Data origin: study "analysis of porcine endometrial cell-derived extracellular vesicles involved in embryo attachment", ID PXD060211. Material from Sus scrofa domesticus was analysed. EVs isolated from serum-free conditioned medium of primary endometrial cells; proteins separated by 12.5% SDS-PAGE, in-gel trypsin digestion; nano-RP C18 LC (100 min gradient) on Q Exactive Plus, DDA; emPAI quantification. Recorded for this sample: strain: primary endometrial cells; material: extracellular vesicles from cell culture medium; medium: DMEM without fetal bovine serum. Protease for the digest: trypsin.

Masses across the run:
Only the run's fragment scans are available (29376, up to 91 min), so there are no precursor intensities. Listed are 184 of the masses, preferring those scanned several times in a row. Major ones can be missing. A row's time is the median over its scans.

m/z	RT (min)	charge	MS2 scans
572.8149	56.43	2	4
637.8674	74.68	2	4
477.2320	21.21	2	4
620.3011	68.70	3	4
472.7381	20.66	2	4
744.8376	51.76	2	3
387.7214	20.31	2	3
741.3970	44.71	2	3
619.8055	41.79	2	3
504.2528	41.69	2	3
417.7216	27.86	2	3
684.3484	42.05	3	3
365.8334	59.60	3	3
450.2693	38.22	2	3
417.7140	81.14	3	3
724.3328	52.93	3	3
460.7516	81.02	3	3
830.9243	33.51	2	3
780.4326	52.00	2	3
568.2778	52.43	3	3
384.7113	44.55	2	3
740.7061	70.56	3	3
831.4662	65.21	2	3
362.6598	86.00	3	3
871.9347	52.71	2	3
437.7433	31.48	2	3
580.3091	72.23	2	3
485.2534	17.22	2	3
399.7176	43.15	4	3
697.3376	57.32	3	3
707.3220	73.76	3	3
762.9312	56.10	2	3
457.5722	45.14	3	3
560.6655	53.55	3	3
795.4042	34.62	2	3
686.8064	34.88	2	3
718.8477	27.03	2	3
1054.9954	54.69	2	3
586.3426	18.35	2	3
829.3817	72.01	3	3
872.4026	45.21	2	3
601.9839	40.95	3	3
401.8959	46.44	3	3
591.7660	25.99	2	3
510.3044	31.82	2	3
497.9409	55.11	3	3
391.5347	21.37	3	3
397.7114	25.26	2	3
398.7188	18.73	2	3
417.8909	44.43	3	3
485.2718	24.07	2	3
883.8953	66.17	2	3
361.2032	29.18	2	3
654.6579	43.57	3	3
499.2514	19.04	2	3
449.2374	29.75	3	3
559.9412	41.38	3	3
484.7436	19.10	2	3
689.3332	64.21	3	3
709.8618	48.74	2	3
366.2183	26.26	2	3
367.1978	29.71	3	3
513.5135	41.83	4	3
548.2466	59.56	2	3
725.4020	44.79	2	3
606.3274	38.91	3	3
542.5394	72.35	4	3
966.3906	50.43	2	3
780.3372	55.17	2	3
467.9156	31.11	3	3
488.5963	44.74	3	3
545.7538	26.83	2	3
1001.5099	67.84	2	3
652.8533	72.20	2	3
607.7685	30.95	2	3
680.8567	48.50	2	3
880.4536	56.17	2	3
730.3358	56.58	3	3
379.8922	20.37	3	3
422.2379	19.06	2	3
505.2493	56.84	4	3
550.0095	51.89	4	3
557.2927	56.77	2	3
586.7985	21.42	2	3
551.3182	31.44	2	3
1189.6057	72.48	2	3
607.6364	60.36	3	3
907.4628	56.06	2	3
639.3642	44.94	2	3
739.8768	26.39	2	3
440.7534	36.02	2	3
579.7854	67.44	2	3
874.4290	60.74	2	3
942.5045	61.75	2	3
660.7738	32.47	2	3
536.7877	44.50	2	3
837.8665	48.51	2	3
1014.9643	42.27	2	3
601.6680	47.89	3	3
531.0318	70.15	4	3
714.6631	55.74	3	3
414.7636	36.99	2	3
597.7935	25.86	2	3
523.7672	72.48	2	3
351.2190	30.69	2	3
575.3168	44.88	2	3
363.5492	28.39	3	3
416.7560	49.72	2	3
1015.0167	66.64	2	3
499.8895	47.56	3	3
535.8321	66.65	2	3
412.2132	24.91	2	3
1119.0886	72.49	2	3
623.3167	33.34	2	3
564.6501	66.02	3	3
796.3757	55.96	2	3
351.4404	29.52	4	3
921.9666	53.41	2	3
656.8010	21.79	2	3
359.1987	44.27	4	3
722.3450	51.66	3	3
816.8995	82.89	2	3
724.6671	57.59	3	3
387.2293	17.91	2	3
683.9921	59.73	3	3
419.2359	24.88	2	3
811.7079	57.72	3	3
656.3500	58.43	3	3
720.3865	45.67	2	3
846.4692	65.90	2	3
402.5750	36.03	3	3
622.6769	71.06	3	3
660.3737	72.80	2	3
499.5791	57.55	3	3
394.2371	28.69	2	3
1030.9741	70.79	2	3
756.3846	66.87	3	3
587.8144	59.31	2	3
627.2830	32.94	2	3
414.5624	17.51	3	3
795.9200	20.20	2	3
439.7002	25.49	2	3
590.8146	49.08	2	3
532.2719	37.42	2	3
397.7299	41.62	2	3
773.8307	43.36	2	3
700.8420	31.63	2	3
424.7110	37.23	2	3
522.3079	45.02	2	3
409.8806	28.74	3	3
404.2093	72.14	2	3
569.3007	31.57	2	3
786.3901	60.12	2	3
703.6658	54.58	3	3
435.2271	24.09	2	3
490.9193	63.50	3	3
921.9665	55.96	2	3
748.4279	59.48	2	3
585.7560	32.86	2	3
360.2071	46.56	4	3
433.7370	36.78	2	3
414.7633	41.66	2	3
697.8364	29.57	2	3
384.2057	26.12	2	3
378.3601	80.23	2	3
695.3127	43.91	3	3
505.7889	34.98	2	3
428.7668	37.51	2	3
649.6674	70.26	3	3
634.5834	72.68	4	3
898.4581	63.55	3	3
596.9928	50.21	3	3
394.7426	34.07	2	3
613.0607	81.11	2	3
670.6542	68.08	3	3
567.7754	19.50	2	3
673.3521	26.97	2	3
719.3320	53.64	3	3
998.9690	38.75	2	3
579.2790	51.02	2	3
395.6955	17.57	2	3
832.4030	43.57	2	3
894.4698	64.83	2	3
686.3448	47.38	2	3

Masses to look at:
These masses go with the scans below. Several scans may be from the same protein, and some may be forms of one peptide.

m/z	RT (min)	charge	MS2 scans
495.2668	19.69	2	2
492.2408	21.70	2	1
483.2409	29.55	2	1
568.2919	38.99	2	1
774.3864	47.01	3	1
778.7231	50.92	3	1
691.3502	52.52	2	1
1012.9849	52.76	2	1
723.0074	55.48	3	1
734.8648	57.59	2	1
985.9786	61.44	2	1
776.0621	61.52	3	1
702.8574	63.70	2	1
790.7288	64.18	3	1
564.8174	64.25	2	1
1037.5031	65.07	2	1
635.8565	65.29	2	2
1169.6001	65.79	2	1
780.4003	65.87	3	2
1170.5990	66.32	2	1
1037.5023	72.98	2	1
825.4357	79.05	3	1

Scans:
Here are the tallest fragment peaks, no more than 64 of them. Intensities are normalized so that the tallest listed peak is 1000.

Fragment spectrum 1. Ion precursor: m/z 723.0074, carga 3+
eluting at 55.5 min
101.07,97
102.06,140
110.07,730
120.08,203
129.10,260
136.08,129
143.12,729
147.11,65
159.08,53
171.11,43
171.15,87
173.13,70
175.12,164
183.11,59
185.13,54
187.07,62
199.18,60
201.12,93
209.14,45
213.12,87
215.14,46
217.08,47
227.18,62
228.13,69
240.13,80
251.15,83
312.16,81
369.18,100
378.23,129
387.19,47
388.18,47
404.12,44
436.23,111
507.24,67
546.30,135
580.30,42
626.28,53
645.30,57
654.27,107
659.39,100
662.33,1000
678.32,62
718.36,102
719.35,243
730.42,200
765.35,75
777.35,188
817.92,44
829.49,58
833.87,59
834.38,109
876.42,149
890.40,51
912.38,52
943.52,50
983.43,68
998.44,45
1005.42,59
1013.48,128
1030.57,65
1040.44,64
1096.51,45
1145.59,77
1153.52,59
Sequence: TSQDTELNNQQDLVEEFR at M+1 (confidence 50%) / none of these (confidence 50%)
From: Keratin 2 (KRT2, A0A8D1AGQ1) (or a close relative), if the peptide is right
Labelled peaks:
- 101.07: imm. Q
- 102.06: imm. E
- 120.08: imm. F
- 175.12: y_1
- 662.33: y_5-NH3

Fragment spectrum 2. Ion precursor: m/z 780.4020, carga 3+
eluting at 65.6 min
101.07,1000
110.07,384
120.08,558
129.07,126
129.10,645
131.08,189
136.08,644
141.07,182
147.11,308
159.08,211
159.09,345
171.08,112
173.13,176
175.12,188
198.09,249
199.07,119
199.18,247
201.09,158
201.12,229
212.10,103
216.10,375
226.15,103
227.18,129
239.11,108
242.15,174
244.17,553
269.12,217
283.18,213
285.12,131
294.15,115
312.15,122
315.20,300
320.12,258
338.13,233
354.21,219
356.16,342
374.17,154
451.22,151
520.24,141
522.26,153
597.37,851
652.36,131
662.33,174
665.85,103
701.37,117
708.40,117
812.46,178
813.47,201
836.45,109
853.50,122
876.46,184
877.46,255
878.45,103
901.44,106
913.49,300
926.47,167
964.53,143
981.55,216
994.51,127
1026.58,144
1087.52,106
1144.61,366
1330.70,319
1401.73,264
Sequence: ASQSISSYLAWYQQQPGKAPK at M+1 (confidence 99%)
From: Ig-like domain-containing protein (A0A287AA42)
Labelled peaks:
- 101.07: imm. Q
- 129.10: y_1-H2O
- 131.08: a_2
- 136.08: imm. Y
- 141.07: b_2-H2O
- 147.11: y_1
- 159.08: b_2
- 159.09: imm. W
- 173.13: int. SI-CO
- 198.09: int. SQ-H2O
- 201.12: int. SI
- 216.10: int. SQ
- 226.15: y_2-H2O
- 242.15: y_5-NH3^2
- 244.17: y_2
- 269.12: b_3-H2O
- 283.18: int. PGK
- 315.20: y_3
- 320.12: int. SSY-H2O
- 338.13: int. SSY
- 354.21: int. PGKA
- 356.16: b_4-H2O
- 374.17: b_4
- 451.22: int. ISSY
- 597.37: y_6
- 665.85: y_11^2
- 701.37: y_12^2
- 708.40: y_7-NH3
- 853.50: y_8
- 926.47: y_16^2
- 964.53: y_9-NH3
- 981.55: y_9
- 1144.61: y_10
- 1330.70: y_11
- 1401.73: y_12

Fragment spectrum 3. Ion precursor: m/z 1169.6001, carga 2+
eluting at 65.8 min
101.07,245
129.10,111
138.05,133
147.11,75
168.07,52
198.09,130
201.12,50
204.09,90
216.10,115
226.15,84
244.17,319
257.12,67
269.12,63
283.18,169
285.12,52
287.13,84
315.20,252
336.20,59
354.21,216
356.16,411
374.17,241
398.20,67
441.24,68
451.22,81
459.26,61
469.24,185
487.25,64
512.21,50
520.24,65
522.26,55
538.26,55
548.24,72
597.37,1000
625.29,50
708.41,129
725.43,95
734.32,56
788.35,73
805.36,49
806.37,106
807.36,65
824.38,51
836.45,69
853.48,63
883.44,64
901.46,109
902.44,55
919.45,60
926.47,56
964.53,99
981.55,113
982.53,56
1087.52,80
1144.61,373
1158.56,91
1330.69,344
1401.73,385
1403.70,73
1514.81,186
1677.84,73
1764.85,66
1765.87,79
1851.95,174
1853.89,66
Sequence: ASQSISSYLAWYQQQPGKAPK (confidence 99%)
From: Ig-like domain-containing protein (A0A287AA42)
Labelled peaks:
- 101.07: imm. Q
- 129.10: y_1-H2O
- 147.11: y_1
- 198.09: int. SQ-H2O
- 201.12: int. SI
- 216.10: int. SQ
- 226.15: y_2-H2O
- 244.17: y_2
- 257.12: int. QQ
- 269.12: b_3-H2O
- 283.18: int. PGK
- 287.13: b_3
- 315.20: y_3
- 354.21: int. PGKA
- 356.16: b_4-H2O
- 374.17: b_4
- 459.26: a_5
- 469.24: b_5-H2O
- 487.25: b_5
- 548.24: int. YQQQ
- 597.37: y_6
- 708.41: y_7-NH3
- 725.43: y_7
- 806.37: b_8-H2O
- 807.36: b_8-NH3
- 824.38: b_8
- 836.45: y_8-NH3
- 853.48: y_8
- 919.45: b_9-H2O
- 926.47: y_16^2
- 964.53: y_9-NH3
- 981.55: y_9
- 1144.61: y_10
- 1330.69: y_11
- 1401.73: y_12
- 1514.81: y_13
- 1851.95: y_16

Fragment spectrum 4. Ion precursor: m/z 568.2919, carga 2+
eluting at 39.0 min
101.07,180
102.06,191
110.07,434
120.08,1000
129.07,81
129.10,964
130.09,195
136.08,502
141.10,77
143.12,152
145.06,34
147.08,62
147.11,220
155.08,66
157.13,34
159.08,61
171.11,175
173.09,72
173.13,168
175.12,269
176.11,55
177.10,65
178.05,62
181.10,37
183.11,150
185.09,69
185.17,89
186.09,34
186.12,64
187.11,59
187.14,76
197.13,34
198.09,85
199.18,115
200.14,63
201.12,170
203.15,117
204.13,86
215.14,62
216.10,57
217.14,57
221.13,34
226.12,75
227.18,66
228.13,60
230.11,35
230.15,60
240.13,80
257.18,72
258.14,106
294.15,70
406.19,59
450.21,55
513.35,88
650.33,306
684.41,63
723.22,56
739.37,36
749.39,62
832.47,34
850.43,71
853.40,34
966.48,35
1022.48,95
Sequence: LGDTVSITC[+71.0371]R (confidence 90%)
From: Ig-like domain-containing protein (A0A287AA42)
Labelled peaks:
- 143.12: a_2
- 171.11: b_2
- 175.12: y_1
- 258.14: a_3
- 450.21: y_3
- 650.33: y_5
- 749.39: y_6
- 850.43: y_7
- 1022.48: y_9

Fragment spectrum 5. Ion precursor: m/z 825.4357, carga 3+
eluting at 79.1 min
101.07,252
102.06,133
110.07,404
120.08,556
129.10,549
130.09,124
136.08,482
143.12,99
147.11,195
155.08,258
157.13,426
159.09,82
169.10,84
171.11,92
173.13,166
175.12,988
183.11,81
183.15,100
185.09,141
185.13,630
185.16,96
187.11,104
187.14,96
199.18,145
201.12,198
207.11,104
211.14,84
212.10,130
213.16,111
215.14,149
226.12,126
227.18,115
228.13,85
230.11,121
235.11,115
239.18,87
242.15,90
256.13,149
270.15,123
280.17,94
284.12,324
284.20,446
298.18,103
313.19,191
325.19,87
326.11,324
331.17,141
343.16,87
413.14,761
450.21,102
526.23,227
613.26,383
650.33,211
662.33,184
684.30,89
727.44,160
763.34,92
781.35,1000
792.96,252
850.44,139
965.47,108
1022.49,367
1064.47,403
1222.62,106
Relative to scan 4, this peptide measures about 1338.72 Da heavier. Shared peaks include that scan's y_1, y_3, y_5, y_7 and y_9.
Sequence: AIQLTQSPASLAASLGDTVSITC[+71.0371]R (confidence 90%)
From: Ig-like domain-containing protein (A0A287AA42)
Labelled peaks:
- 101.07: imm. Q
- 157.13: a_2
- 175.12: y_1
- 185.13: b_2
- 212.10: int. AAS-H2O
- 230.11: int. AAS
- 256.13: int. SPA
- 313.19: b_3
- 343.16: int. SPAS
- 450.21: y_3
- 650.33: y_5
- 850.44: y_7
- 965.47: y_8
- 1022.49: y_9
- 1222.62: y_11

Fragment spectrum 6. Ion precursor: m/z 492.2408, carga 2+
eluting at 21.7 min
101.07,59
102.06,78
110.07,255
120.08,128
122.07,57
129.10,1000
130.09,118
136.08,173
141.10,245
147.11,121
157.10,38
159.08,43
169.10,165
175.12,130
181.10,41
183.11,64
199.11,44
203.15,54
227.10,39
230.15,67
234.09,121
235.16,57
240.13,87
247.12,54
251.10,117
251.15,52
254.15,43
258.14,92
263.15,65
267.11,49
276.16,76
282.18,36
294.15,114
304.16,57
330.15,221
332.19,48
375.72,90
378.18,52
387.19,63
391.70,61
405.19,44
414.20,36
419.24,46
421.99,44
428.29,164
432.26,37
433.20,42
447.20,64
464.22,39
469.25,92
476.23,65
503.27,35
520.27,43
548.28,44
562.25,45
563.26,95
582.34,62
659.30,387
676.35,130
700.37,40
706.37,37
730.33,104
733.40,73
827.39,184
Sequence: GVPAPEEER (confidence 90%)
From: Activator of 90 kDa heat shock protein ATPase homolog 1 (AHSA1, A0A4X1T2G4)
Labelled peaks:
- 102.06: imm. E
- 129.10: a_2
- 157.10: b_2
- 175.12: y_1
- 254.15: b_3
- 304.16: y_2
- 330.15: y_5^2
- 405.19: y_7-H2O^2
- 414.20: y_7^2
- 433.20: y_3
- 562.25: y_4
- 659.30: y_5
- 730.33: y_6
- 827.39: y_7

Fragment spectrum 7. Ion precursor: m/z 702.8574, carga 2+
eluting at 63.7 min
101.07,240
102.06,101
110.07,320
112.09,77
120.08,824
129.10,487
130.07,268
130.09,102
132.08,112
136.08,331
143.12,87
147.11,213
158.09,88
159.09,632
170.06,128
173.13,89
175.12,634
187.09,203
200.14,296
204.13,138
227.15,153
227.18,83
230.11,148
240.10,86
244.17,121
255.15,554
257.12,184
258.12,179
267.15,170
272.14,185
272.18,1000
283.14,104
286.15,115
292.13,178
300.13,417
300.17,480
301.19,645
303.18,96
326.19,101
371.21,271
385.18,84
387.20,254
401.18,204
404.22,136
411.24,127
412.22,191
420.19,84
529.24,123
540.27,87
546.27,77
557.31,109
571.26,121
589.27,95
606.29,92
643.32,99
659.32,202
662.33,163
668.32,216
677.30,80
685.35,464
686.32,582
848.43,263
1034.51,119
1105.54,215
Sequence: WLAWYQQQPGK (confidence 99%)
From: a variant or close relative of Ig-like domain-containing protein (A0A287AA42)
Labelled peaks:
- 101.07: imm. Q
- 129.10: y_1-H2O
- 130.09: y_1-NH3
- 136.08: imm. Y
- 147.11: y_1
- 159.09: imm. W
- 204.13: y_2
- 272.18: a_2
- 300.17: b_2
- 301.19: y_3
- 371.21: b_3
- 385.18: int. QQQ
- 411.24: y_4-H2O
- 412.22: y_4-NH3
- 420.19: int. YQQ
- 540.27: y_5-NH3
- 557.31: y_5
- 848.43: y_7
- 1034.51: y_8
- 1105.54: y_9

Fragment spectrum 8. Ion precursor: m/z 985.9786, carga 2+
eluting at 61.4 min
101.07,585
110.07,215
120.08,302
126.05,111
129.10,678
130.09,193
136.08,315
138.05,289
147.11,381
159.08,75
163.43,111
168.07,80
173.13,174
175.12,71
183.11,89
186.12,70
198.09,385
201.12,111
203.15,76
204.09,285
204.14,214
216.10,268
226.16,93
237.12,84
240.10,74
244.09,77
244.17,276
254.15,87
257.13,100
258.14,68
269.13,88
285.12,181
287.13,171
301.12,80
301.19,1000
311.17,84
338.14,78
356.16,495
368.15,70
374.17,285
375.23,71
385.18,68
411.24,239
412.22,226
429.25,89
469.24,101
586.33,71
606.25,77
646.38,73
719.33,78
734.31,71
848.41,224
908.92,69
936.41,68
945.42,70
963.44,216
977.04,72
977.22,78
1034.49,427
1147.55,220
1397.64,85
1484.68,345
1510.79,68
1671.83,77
Sequence: SQSISSYLAWYQQQPGK (confidence 85%) / none of these (confidence 15%)
From: Ig-like domain-containing protein (A0A287AA42)
Labelled peaks:
- 101.07: imm. Q
- 129.10: y_1-H2O
- 130.09: y_1-NH3
- 136.08: imm. Y
- 147.11: y_1
- 186.12: y_2-H2O
- 198.09: b_2-H2O
- 204.14: y_2
- 216.10: b_2
- 285.12: b_3-H2O
- 301.19: y_3
- 385.18: int. QQQ
- 411.24: y_4-H2O
- 412.22: y_4-NH3
- 429.25: y_4
- 848.41: y_7
- 1034.49: y_8
- 1397.64: b_12-NH3

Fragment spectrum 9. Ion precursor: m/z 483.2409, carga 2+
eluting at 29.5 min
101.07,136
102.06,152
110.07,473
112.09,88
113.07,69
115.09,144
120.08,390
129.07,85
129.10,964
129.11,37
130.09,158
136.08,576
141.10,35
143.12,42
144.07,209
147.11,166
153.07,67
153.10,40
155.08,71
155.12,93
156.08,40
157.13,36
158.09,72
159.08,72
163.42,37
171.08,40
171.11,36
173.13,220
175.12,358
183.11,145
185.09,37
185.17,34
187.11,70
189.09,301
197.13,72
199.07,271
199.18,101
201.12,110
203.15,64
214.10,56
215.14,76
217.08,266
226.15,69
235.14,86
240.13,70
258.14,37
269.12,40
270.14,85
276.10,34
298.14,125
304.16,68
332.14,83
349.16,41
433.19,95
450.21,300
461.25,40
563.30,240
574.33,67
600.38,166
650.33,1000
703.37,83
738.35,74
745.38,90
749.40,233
Compared with scan 4, this peptide measures about 170.10 Da lighter. Shared peaks include scan 4's y_1, y_3, y_5 and y_6.
Sequence: DTVSITC[+71.0371]R (confidence 90%)
From: Ig-like domain-containing protein (A0A287AA42)
Labelled peaks:
- 112.09: imm. R-NH3
- 129.11: imm. R
- 158.09: y_1-NH3
- 175.12: y_1
- 189.09: a_2
- 199.07: b_2-H2O
- 217.08: b_2
- 298.14: b_3-H2O
- 332.14: y_2-NH3
- 349.16: y_2
- 433.19: y_3-NH3
- 450.21: y_3
- 563.30: y_4
- 650.33: y_5
- 749.40: y_6

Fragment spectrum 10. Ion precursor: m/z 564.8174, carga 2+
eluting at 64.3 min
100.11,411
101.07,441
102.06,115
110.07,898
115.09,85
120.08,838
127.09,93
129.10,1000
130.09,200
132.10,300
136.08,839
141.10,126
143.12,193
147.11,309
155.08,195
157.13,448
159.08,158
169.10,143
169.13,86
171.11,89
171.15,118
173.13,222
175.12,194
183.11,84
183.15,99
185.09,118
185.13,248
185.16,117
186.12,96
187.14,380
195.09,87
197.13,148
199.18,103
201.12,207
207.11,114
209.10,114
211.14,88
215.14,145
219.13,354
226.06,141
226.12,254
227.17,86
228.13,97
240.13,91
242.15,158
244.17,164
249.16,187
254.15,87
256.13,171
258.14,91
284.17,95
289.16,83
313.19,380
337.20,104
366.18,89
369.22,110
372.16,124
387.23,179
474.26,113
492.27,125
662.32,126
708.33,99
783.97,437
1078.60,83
Sequence: AIQLTQSPASL (confidence 99%)
From: Ig-like domain-containing protein (A0A287AA42)
Labelled peaks:
- 101.07: imm. Q
- 132.10: y_1
- 157.13: a_2
- 185.13: b_2
- 201.12: y_2-H2O
- 219.13: y_2
- 313.19: b_3
- 369.22: y_4-H2O
- 387.23: y_4
- 474.26: y_5

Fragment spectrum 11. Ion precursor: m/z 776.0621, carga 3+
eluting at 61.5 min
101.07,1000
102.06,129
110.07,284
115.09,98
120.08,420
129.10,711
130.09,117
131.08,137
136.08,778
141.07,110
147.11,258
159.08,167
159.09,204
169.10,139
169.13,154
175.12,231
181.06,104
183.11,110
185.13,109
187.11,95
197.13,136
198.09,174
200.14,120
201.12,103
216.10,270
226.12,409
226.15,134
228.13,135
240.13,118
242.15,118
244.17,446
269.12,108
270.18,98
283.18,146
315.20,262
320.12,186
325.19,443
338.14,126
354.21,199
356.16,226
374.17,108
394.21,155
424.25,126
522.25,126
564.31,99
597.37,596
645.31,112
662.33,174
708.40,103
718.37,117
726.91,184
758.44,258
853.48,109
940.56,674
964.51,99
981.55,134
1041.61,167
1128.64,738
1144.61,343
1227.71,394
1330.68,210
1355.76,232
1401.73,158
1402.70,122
Sequence: ASQSISSYLGWYQQQPGKAPK at M+2 (confidence 99%)
From: a variant or close relative of Ig-like domain-containing protein (A0A287AA42)
Labelled peaks:
- 101.07: imm. Q
- 129.10: y_1-H2O
- 130.09: y_1-NH3
- 131.08: a_2
- 136.08: imm. Y
- 141.07: b_2-H2O
- 147.11: y_1
- 159.08: b_2
- 159.09: imm. W
- 226.15: y_2-H2O
- 242.15: y_5-NH3^2
- 244.17: y_2
- 269.12: b_3-H2O
- 283.18: int. PGK
- 315.20: y_3
- 320.12: int. SSY-H2O
- 338.14: int. SSY
- 354.21: int. PGKA
- 356.16: b_4-H2O
- 374.17: b_4
- 597.37: y_6
- 708.40: y_7-NH3
- 853.48: y_8
- 964.51: y_9-NH3
- 981.55: y_9
- 1144.61: y_10
- 1330.68: y_11

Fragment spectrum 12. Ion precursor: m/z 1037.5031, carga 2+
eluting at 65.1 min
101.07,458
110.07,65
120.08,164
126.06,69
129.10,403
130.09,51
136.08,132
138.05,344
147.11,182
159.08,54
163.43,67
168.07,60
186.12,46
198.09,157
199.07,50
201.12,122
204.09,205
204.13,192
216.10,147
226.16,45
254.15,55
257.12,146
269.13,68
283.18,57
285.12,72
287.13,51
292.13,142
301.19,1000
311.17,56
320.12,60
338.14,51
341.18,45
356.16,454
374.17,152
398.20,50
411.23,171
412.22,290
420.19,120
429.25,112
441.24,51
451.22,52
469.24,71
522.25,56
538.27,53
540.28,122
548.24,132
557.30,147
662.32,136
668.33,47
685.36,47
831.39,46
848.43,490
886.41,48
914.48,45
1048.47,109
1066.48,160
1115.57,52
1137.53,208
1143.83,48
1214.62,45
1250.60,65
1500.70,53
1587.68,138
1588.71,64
Against scan 8, the neutral mass is about 103.05 Da heavier. The peaks in common include that scan's y_1, y_2, y_3, y_4 and y_7. Moved by the same mass: scan 8's y_8 to 1137.53 (y_9 here).
Sequence: ASQSISSYLAW[Dioxidation]YQQQPGK (confidence 90%)
From: Ig-like domain-containing protein (A0A287AA42)
Labelled peaks:
- 101.07: imm. Q
- 129.10: y_1-H2O
- 130.09: y_1-NH3
- 136.08: imm. Y
- 147.11: y_1
- 159.08: b_2
- 186.12: y_2-H2O
- 198.09: int. SQ-H2O
- 201.12: int. SI
- 204.13: y_2
- 216.10: int. SQ
- 257.12: int. QQ
- 269.13: b_3-H2O
- 283.18: y_3-H2O
- 287.13: b_3
- 292.13: int. YQ
- 301.19: y_3
- 356.16: b_4-H2O
- 374.17: b_4
- 411.23: y_4-H2O
- 412.22: y_4-NH3
- 420.19: int. YQQ
- 429.25: y_4
- 469.24: b_5-H2O
- 540.28: y_5-NH3
- 548.24: int. YQQQ
- 557.30: y_5
- 668.33: y_6-NH3
- 685.36: y_6
- 831.39: y_7-NH3
- 848.43: y_7
- 1066.48: y_8
- 1137.53: y_9
- 1250.60: y_10
- 1500.70: y_12

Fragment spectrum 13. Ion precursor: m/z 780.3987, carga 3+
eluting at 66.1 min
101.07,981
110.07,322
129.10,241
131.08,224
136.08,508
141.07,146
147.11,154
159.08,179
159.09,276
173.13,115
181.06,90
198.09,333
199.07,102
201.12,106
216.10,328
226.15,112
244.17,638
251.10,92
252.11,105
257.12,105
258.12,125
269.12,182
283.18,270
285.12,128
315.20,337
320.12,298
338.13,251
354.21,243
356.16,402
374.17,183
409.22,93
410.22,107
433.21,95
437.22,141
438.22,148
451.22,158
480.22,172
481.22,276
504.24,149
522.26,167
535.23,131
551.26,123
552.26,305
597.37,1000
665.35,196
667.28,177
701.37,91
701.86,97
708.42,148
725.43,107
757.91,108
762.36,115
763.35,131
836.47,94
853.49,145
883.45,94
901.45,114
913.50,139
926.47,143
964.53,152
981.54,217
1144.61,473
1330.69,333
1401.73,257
Sequence: ASQSISSYLAWYQQQPGKAPK at M+1 (confidence 99%)
From: Ig-like domain-containing protein (A0A287AA42)
Labelled peaks:
- 101.07: imm. Q
- 129.10: y_1-H2O
- 131.08: a_2
- 136.08: imm. Y
- 141.07: b_2-H2O
- 147.11: y_1
- 159.08: b_2
- 159.09: imm. W
- 173.13: int. SI-CO
- 198.09: int. SQ-H2O
- 201.12: int. SI
- 216.10: int. SQ
- 226.15: y_2-H2O
- 244.17: y_2
- 251.10: int. SY
- 257.12: int. QQ
- 258.12: int. AW
- 269.12: b_3-H2O
- 283.18: int. PGK
- 315.20: y_3
- 320.12: int. SSY-H2O
- 338.13: int. SSY
- 354.21: int. PGKA
- 356.16: b_4-H2O
- 374.17: b_4
- 451.22: int. ISSY
- 597.37: y_6
- 701.37: y_12^2
- 701.86: y_12^2 M+1
- 725.43: y_7
- 757.91: y_13^2
- 836.47: y_8-NH3
- 853.49: y_8
- 926.47: y_16^2
- 964.53: y_9-NH3
- 981.54: y_9
- 1144.61: y_10
- 1330.69: y_11
- 1401.73: y_12

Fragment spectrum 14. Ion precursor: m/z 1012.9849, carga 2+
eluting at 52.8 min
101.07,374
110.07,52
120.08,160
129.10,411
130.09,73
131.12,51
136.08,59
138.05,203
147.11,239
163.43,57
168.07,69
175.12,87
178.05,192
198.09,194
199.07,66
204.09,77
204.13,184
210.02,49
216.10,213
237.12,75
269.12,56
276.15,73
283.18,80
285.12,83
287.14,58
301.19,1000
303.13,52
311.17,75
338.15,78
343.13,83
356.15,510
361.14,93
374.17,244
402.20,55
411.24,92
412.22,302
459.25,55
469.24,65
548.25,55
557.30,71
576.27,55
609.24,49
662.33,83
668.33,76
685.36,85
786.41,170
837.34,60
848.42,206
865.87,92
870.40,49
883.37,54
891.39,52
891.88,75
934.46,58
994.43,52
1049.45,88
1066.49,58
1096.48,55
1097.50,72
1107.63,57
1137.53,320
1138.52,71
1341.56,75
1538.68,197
Sequence: ASQSVSSNLDWYQQQPGK at M+2 (confidence 90%)
From: a variant or close relative of Ig-like domain-containing protein (A0A287AA42)
Labelled peaks:
- 101.07: imm. Q
- 129.10: y_1-H2O
- 130.09: y_1-NH3
- 136.08: imm. Y
- 147.11: y_1
- 204.13: y_2
- 269.12: b_3-H2O
- 283.18: y_3-H2O
- 285.12: int. SQS-H2O
- 287.14: b_3
- 301.19: y_3
- 303.13: int. SQS
- 356.15: b_4-H2O
- 374.17: b_4
- 402.20: int. SQSV
- 411.24: y_4-H2O
- 412.22: y_4-NH3
- 548.25: int. YQQQ
- 557.30: y_5
- 668.33: y_6-NH3
- 685.36: y_6
- 848.42: y_7

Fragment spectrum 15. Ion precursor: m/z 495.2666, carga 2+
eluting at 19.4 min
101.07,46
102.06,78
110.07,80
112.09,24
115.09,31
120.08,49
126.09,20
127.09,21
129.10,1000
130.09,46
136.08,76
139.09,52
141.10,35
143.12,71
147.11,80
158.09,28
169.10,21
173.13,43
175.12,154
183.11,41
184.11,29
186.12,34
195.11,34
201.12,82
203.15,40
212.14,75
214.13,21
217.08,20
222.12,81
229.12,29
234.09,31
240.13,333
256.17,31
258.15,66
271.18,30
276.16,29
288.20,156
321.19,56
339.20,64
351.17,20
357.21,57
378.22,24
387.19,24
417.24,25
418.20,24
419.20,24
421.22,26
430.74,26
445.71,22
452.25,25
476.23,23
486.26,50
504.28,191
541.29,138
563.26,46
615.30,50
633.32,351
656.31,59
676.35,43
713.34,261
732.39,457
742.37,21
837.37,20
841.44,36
Sequence: EKVESELR (confidence 90%)
Labelled peaks:
- 102.06: a_1
- 112.09: imm. R-NH3
- 158.09: y_1-NH3
- 175.12: y_1
- 201.12: int. VE-CO
- 217.08: int. ES
- 229.12: int. VE
- 240.13: b_2-H2O
- 258.15: b_2
- 271.18: y_2-NH3
- 288.20: y_2
- 339.20: b_3-H2O
- 357.21: b_3
- 417.24: y_3
- 430.74: y_7^2
- 486.26: y_4-H2O
- 504.28: y_4
- 615.30: y_5-H2O
- 633.32: y_5
- 732.39: y_6

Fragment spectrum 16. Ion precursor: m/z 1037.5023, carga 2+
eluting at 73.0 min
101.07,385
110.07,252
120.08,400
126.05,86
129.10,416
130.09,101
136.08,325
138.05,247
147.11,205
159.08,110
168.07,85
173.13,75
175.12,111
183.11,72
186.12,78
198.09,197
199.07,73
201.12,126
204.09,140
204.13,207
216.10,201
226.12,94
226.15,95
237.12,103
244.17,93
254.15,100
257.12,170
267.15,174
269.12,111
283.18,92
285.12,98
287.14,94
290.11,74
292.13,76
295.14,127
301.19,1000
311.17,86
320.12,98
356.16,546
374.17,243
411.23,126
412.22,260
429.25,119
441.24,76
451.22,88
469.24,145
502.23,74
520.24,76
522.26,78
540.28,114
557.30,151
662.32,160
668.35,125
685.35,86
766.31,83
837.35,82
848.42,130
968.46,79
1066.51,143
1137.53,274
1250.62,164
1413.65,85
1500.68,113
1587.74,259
The same precursor as scan 12, but 8 min later. Recurring here: scan 12's y_2, y_3, y_4, y_5, y_6, y_7, y_9 and y_10.
Sequence: ASQSISSYLAW[Dioxidation]YQQQPGK (confidence 90%)
From: Ig-like domain-containing protein (A0A287AA42)
Labelled peaks:
- 101.07: imm. Q
- 129.10: y_1-H2O
- 130.09: y_1-NH3
- 136.08: imm. Y
- 147.11: y_1
- 159.08: b_2
- 173.13: int. SI-CO
- 183.11: int. SI-H2O
- 186.12: y_2-H2O
- 198.09: int. SQ-H2O
- 201.12: int. SI
- 204.13: y_2
- 216.10: int. SQ
- 226.12: int. QP
- 257.12: int. QQ
- 269.12: b_3-H2O
- 283.18: y_3-H2O
- 287.14: b_3
- 290.11: int. AW[Dioxidation]
- 292.13: int. YQ
- 301.19: y_3
- 356.16: b_4-H2O
- 374.17: b_4
- 411.23: y_4-H2O
- 412.22: y_4-NH3
- 429.25: y_4
- 469.24: b_5-H2O
- 540.28: y_5-NH3
- 557.30: y_5
- 685.35: y_6
- 848.42: y_7
- 1066.51: y_8
- 1137.53: y_9
- 1250.62: y_10
- 1500.68: b_13-NH3
- 1587.74: y_13

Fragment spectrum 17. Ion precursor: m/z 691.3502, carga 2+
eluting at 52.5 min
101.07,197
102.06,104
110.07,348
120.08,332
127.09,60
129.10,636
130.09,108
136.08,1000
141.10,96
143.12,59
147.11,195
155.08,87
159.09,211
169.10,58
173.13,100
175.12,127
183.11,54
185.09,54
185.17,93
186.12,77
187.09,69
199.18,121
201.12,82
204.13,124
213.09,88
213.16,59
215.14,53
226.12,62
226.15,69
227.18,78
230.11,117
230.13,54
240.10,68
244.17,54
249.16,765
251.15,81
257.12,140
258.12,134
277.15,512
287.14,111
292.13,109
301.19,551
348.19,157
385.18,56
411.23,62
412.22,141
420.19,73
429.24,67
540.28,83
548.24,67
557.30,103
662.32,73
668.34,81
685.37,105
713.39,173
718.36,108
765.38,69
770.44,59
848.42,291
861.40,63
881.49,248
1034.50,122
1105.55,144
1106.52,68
Compared with scan 8, the neutral mass is about 589.26 Da lighter. Recurring here: that scan's y_1, y_2, y_3, y_4, y_7 and y_8.
Sequence: YLAWYQQQPGK (confidence 99%)
From: Ig-like domain-containing protein (A0A287AA42)
Labelled peaks:
- 101.07: imm. Q
- 127.09: int. PG-CO
- 129.10: y_1-H2O
- 130.09: y_1-NH3
- 136.08: imm. Y
- 147.11: y_1
- 155.08: int. PG
- 159.09: imm. W
- 186.12: y_2-H2O
- 204.13: y_2
- 226.12: int. QP
- 230.13: int. AW-CO
- 249.16: a_2
- 257.12: int. QQ
- 258.12: int. AW
- 277.15: b_2
- 292.13: int. YQ
- 301.19: y_3
- 348.19: b_3
- 385.18: int. QQQ
- 411.23: y_4-H2O
- 412.22: y_4-NH3
- 420.19: int. YQQ
- 429.24: y_4
- 540.28: y_5-NH3
- 548.24: int. YQQQ
- 557.30: y_5
- 668.34: y_6-NH3
- 685.37: y_6
- 848.42: y_7
- 1034.50: y_8
- 1105.55: y_9

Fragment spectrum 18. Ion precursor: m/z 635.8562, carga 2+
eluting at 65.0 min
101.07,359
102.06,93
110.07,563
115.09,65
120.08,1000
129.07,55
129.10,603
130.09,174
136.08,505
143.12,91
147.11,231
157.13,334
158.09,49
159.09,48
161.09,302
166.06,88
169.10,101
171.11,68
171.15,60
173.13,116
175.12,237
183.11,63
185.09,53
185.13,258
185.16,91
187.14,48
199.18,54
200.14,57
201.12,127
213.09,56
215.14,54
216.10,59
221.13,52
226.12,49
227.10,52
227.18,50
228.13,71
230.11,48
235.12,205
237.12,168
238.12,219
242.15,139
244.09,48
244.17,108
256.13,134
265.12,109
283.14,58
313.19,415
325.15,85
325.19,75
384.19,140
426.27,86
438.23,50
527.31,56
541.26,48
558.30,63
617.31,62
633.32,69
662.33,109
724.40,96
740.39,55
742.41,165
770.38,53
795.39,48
Sequence: AIQLTQSPASLAA (confidence 99%)
From: Ig-like domain-containing protein (A0A287AA42)
Labelled peaks:
- 101.07: imm. Q
- 157.13: a_2
- 161.09: y_2
- 185.13: b_2
- 313.19: b_3
- 426.27: b_4
- 724.40: b_7-H2O
- 742.41: b_7

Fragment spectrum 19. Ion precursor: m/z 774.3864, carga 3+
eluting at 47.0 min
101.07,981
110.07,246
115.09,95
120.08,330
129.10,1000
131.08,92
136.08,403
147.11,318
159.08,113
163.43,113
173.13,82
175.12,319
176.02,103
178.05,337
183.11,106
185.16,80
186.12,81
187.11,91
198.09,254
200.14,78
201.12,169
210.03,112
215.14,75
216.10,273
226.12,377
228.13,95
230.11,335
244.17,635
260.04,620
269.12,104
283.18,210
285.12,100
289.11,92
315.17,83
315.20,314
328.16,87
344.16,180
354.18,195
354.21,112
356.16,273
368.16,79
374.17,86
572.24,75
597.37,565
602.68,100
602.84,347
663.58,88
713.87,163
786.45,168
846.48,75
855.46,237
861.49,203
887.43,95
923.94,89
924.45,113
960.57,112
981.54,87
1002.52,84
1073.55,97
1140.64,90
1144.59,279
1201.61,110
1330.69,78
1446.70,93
Sequence: ASQSVSSNLDWYQQQPGKAPK at M+2 (confidence 95%)
From: a variant or close relative of Ig-like domain-containing protein (A0A287AA42)
Labelled peaks:
- 101.07: imm. Q
- 129.10: y_1-H2O
- 131.08: a_2
- 136.08: imm. Y
- 147.11: y_1
- 159.08: b_2
- 244.17: y_2
- 269.12: b_3-H2O
- 283.18: int. PGK
- 289.11: int. SSN
- 315.17: int. QSV
- 315.20: y_3
- 354.18: int. QQP
- 354.21: int. PGKA
- 356.16: b_4-H2O
- 374.17: b_4
- 597.37: y_6
- 923.94: y_16^2
- 924.45: y_16^2 M+1
- 981.54: y_9
- 1144.59: y_10
- 1330.69: y_11

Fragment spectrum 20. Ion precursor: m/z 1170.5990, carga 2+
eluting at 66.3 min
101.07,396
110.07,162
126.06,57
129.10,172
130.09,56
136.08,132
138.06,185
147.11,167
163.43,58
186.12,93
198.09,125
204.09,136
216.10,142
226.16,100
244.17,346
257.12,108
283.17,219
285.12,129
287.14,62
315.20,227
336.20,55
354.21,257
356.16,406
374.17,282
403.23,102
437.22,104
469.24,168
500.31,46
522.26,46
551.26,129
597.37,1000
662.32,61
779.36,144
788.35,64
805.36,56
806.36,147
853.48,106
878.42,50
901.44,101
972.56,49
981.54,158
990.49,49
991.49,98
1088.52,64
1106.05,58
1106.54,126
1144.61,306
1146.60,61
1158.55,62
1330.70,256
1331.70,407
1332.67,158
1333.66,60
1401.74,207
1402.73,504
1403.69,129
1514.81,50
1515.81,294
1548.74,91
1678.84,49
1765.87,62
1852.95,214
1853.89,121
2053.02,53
Sequence: ASQSISSYLAWYQQQPGKAPK at M+2 (confidence 99%)
From: Ig-like domain-containing protein (A0A287AA42)
Labelled peaks:
- 101.07: imm. Q
- 129.10: y_1-H2O
- 130.09: y_1-NH3
- 136.08: imm. Y
- 147.11: y_1
- 186.12: int. GK
- 198.09: int. SQ-H2O
- 216.10: int. SQ
- 226.16: y_2-H2O
- 244.17: y_2
- 257.12: int. QQ
- 283.17: int. PGK
- 287.14: b_3
- 315.20: y_3
- 354.21: int. PGKA
- 356.16: b_4-H2O
- 374.17: b_4
- 469.24: b_5-H2O
- 500.31: y_5
- 597.37: y_6
- 806.36: b_8-H2O
- 853.48: y_8
- 981.54: y_9
- 990.49: b_10-H2O
- 991.49: b_10-H2O M+1
- 1144.61: y_10
- 1330.70: y_11
- 1331.70: y_11 M+1
- 1401.74: y_12
- 1514.81: y_13
- 1515.81: y_13 M+1

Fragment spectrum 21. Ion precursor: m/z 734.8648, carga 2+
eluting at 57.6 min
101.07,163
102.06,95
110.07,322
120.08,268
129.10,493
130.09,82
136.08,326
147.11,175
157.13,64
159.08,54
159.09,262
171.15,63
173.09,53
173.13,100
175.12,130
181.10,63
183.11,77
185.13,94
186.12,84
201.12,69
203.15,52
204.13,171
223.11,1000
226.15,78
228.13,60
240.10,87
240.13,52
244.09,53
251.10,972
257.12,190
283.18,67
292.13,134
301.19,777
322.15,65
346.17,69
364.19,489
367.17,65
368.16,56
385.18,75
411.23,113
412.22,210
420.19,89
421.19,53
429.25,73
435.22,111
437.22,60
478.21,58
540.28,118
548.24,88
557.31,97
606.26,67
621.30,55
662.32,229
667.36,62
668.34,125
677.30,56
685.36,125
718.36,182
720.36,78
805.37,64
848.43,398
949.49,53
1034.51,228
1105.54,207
Compared with scan 17, this peptide measures about 87.03 Da heavier. Shared peaks include scan 17's y_2, y_3, y_4, y_5, y_6, y_7, y_8 and y_9. Moved by the same mass: that scan's b_2 to 364.19 (b_3 here), b_3 to 435.22 (b_4 here).
Sequence: SYLAWYQQQPGK (confidence 99%)
From: Ig-like domain-containing protein (A0A287AA42)
Labelled peaks:
- 101.07: imm. Q
- 129.10: y_1-H2O
- 130.09: y_1-NH3
- 136.08: imm. Y
- 147.11: y_1
- 157.13: int. LA-CO
- 159.09: imm. W
- 185.13: int. LA
- 186.12: y_2-H2O
- 204.13: y_2
- 223.11: a_2
- 251.10: b_2
- 257.12: int. QQ
- 283.18: y_3-H2O
- 292.13: int. YQ
- 301.19: y_3
- 346.17: b_3-H2O
- 364.19: b_3
- 385.18: int. QQQ
- 411.23: y_4-H2O
- 412.22: y_4-NH3
- 420.19: int. YQQ
- 421.19: int. AWY
- 429.25: y_4
- 435.22: b_4
- 478.21: int. WYQ
- 540.28: y_5-NH3
- 548.24: int. YQQQ
- 557.31: y_5
- 606.26: int. WYQQ
- 621.30: b_5
- 668.34: y_6-NH3
- 685.36: y_6
- 848.43: y_7
- 1034.51: y_8
- 1105.54: y_9

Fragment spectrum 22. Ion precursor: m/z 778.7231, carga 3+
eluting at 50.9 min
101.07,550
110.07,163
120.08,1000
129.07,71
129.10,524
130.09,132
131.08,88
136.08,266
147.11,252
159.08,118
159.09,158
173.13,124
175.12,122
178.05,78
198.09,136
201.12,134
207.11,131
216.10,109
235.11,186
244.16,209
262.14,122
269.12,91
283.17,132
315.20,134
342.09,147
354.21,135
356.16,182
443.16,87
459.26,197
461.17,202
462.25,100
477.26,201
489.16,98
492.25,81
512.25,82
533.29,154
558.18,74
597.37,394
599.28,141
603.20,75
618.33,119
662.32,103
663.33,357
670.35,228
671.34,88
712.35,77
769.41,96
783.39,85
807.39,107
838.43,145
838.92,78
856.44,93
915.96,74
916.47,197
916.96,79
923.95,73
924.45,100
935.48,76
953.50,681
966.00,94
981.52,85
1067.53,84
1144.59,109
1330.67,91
Sequence: ASQSISSNLDWYQQQPGKAPK at M+1 (confidence 85%) / none of these (confidence 15%)
From: a variant or close relative of Ig-like domain-containing protein (A0A287AA42)
Labelled peaks:
- 101.07: imm. Q
- 129.10: y_1-H2O
- 130.09: y_1-NH3
- 131.08: a_2
- 136.08: imm. Y
- 147.11: y_1
- 159.08: b_2
- 159.09: imm. W
- 244.16: y_2
- 269.12: b_3-H2O
- 283.17: int. PGK
- 315.20: y_3
- 354.21: int. PGKA
- 356.16: b_4-H2O
- 597.37: y_6
- 923.95: y_16^2
- 924.45: y_16^2 M+1
- 1144.59: y_10
- 1330.67: y_11

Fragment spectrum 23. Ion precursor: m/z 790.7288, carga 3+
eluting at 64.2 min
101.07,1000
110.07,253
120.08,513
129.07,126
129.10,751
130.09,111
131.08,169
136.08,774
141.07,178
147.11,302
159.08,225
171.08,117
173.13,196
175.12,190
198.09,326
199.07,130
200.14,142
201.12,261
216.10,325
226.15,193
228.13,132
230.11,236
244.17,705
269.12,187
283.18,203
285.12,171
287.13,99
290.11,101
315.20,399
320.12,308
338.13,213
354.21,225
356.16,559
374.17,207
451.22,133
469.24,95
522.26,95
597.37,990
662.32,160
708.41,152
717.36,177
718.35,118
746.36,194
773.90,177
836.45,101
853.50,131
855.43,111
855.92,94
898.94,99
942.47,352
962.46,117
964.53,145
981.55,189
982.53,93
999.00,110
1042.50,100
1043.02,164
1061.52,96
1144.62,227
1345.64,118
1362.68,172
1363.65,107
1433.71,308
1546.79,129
Against scan 3, this peptide measures about 31.98 Da heavier. Recurring here: scan 3's b_4, y_1, y_2, y_3, y_6, y_8, y_9 and y_10. Moved by the same mass, divided by the ion's charge: that scan's y_11 to 1362.68, y_12 to 1433.71, y_13 to 1546.79, y_16^2 to 942.47.
Sequence: ASQSISSYLAW[Dioxidation]YQQQPGKAPK (confidence 90%)
From: Ig-like domain-containing protein (A0A287AA42)
Labelled peaks:
- 101.07: imm. Q
- 129.10: y_1-H2O
- 130.09: y_1-NH3
- 131.08: a_2
- 136.08: imm. Y
- 141.07: b_2-H2O
- 147.11: y_1
- 159.08: b_2
- 173.13: int. SI-CO
- 198.09: int. SQ-H2O
- 200.14: int. KA
- 201.12: int. SI
- 216.10: int. SQ
- 226.15: y_2-H2O
- 244.17: y_2
- 269.12: b_3-H2O
- 283.18: int. PGK
- 287.13: b_3
- 290.11: int. AW[Dioxidation]
- 315.20: y_3
- 320.12: int. SSY-H2O
- 338.13: int. SSY
- 354.21: int. PGKA
- 356.16: b_4-H2O
- 374.17: b_4
- 451.22: int. ISSY
- 469.24: b_5-H2O
- 597.37: y_6
- 708.41: y_7-NH3
- 717.36: y_12^2
- 773.90: y_13^2
- 836.45: y_8-NH3
- 853.50: y_8
- 855.43: y_14^2
- 898.94: y_15^2
- 942.47: y_16^2
- 964.53: y_9-NH3
- 981.55: y_9
- 999.00: y_17^2
- 1144.62: y_10
- 1345.64: y_11-NH3
- 1362.68: y_11
- 1433.71: y_12
- 1546.79: y_13

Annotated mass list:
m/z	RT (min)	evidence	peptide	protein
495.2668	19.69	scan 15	EKVESELR	-
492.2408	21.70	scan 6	GVPAPEEER	AHSA1
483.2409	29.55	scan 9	DTVSITC[+71.0371]R	Ig-like domain-containing protein (A0A287AA42)
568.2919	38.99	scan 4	LGDTVSITC[+71.0371]R	Ig-like domain-containing protein (A0A287AA42)
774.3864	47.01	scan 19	ASQSVSSNLDWYQQQPGKAPK at M+2	a variant or close relative of Ig-like domain-containing protein (A0A287AA42)
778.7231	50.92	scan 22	ASQSISSNLDWYQQQPGKAPK at M+1	a variant or close relative of Ig-like domain-containing protein (A0A287AA42)
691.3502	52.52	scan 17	YLAWYQQQPGK	Ig-like domain-containing protein (A0A287AA42)
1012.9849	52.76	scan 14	ASQSVSSNLDWYQQQPGK at M+2	a variant or close relative of Ig-like domain-containing protein (A0A287AA42)
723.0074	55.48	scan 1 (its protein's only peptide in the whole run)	TSQDTELNNQQDLVEEFR at M+1 (only a guess)	KRT2 (or a close relative), if the peptide is right (rests on one peptide)
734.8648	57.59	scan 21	SYLAWYQQQPGK	Ig-like domain-containing protein (A0A287AA42)
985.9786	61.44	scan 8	SQSISSYLAWYQQQPGK	Ig-like domain-containing protein (A0A287AA42)
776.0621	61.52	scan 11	ASQSISSYLGWYQQQPGKAPK at M+2	a variant or close relative of Ig-like domain-containing protein (A0A287AA42)
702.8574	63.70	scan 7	WLAWYQQQPGK	a variant or close relative of Ig-like domain-containing protein (A0A287AA42)
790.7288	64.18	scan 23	ASQSISSYLAW[Dioxidation]YQQQPGKAPK	Ig-like domain-containing protein (A0A287AA42)
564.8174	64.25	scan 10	AIQLTQSPASL	Ig-like domain-containing protein (A0A287AA42)
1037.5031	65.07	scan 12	ASQSISSYLAW[Dioxidation]YQQQPGK	Ig-like domain-containing protein (A0A287AA42)
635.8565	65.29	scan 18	AIQLTQSPASLAA	Ig-like domain-containing protein (A0A287AA42)
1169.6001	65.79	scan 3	ASQSISSYLAWYQQQPGKAPK	Ig-like domain-containing protein (A0A287AA42)
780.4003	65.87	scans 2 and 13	ASQSISSYLAWYQQQPGKAPK at M+1	Ig-like domain-containing protein (A0A287AA42)
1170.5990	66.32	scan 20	ASQSISSYLAWYQQQPGKAPK at M+2	Ig-like domain-containing protein (A0A287AA42)
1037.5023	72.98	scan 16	ASQSISSYLAW[Dioxidation]YQQQPGK	Ig-like domain-containing protein (A0A287AA42)
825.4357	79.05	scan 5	AIQLTQSPASLAASLGDTVSITC[+71.0371]R	Ig-like domain-containing protein (A0A287AA42)

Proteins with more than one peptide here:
- Scans 2, 3, 4, 5, 7, 8, 9, 10, 11, 12, 13, 14, 16, 17, 18, 19, 20, 21, 22 and 23: 15 peptides of Ig-like domain-containing protein (A0A287AA42) or of its close relatives.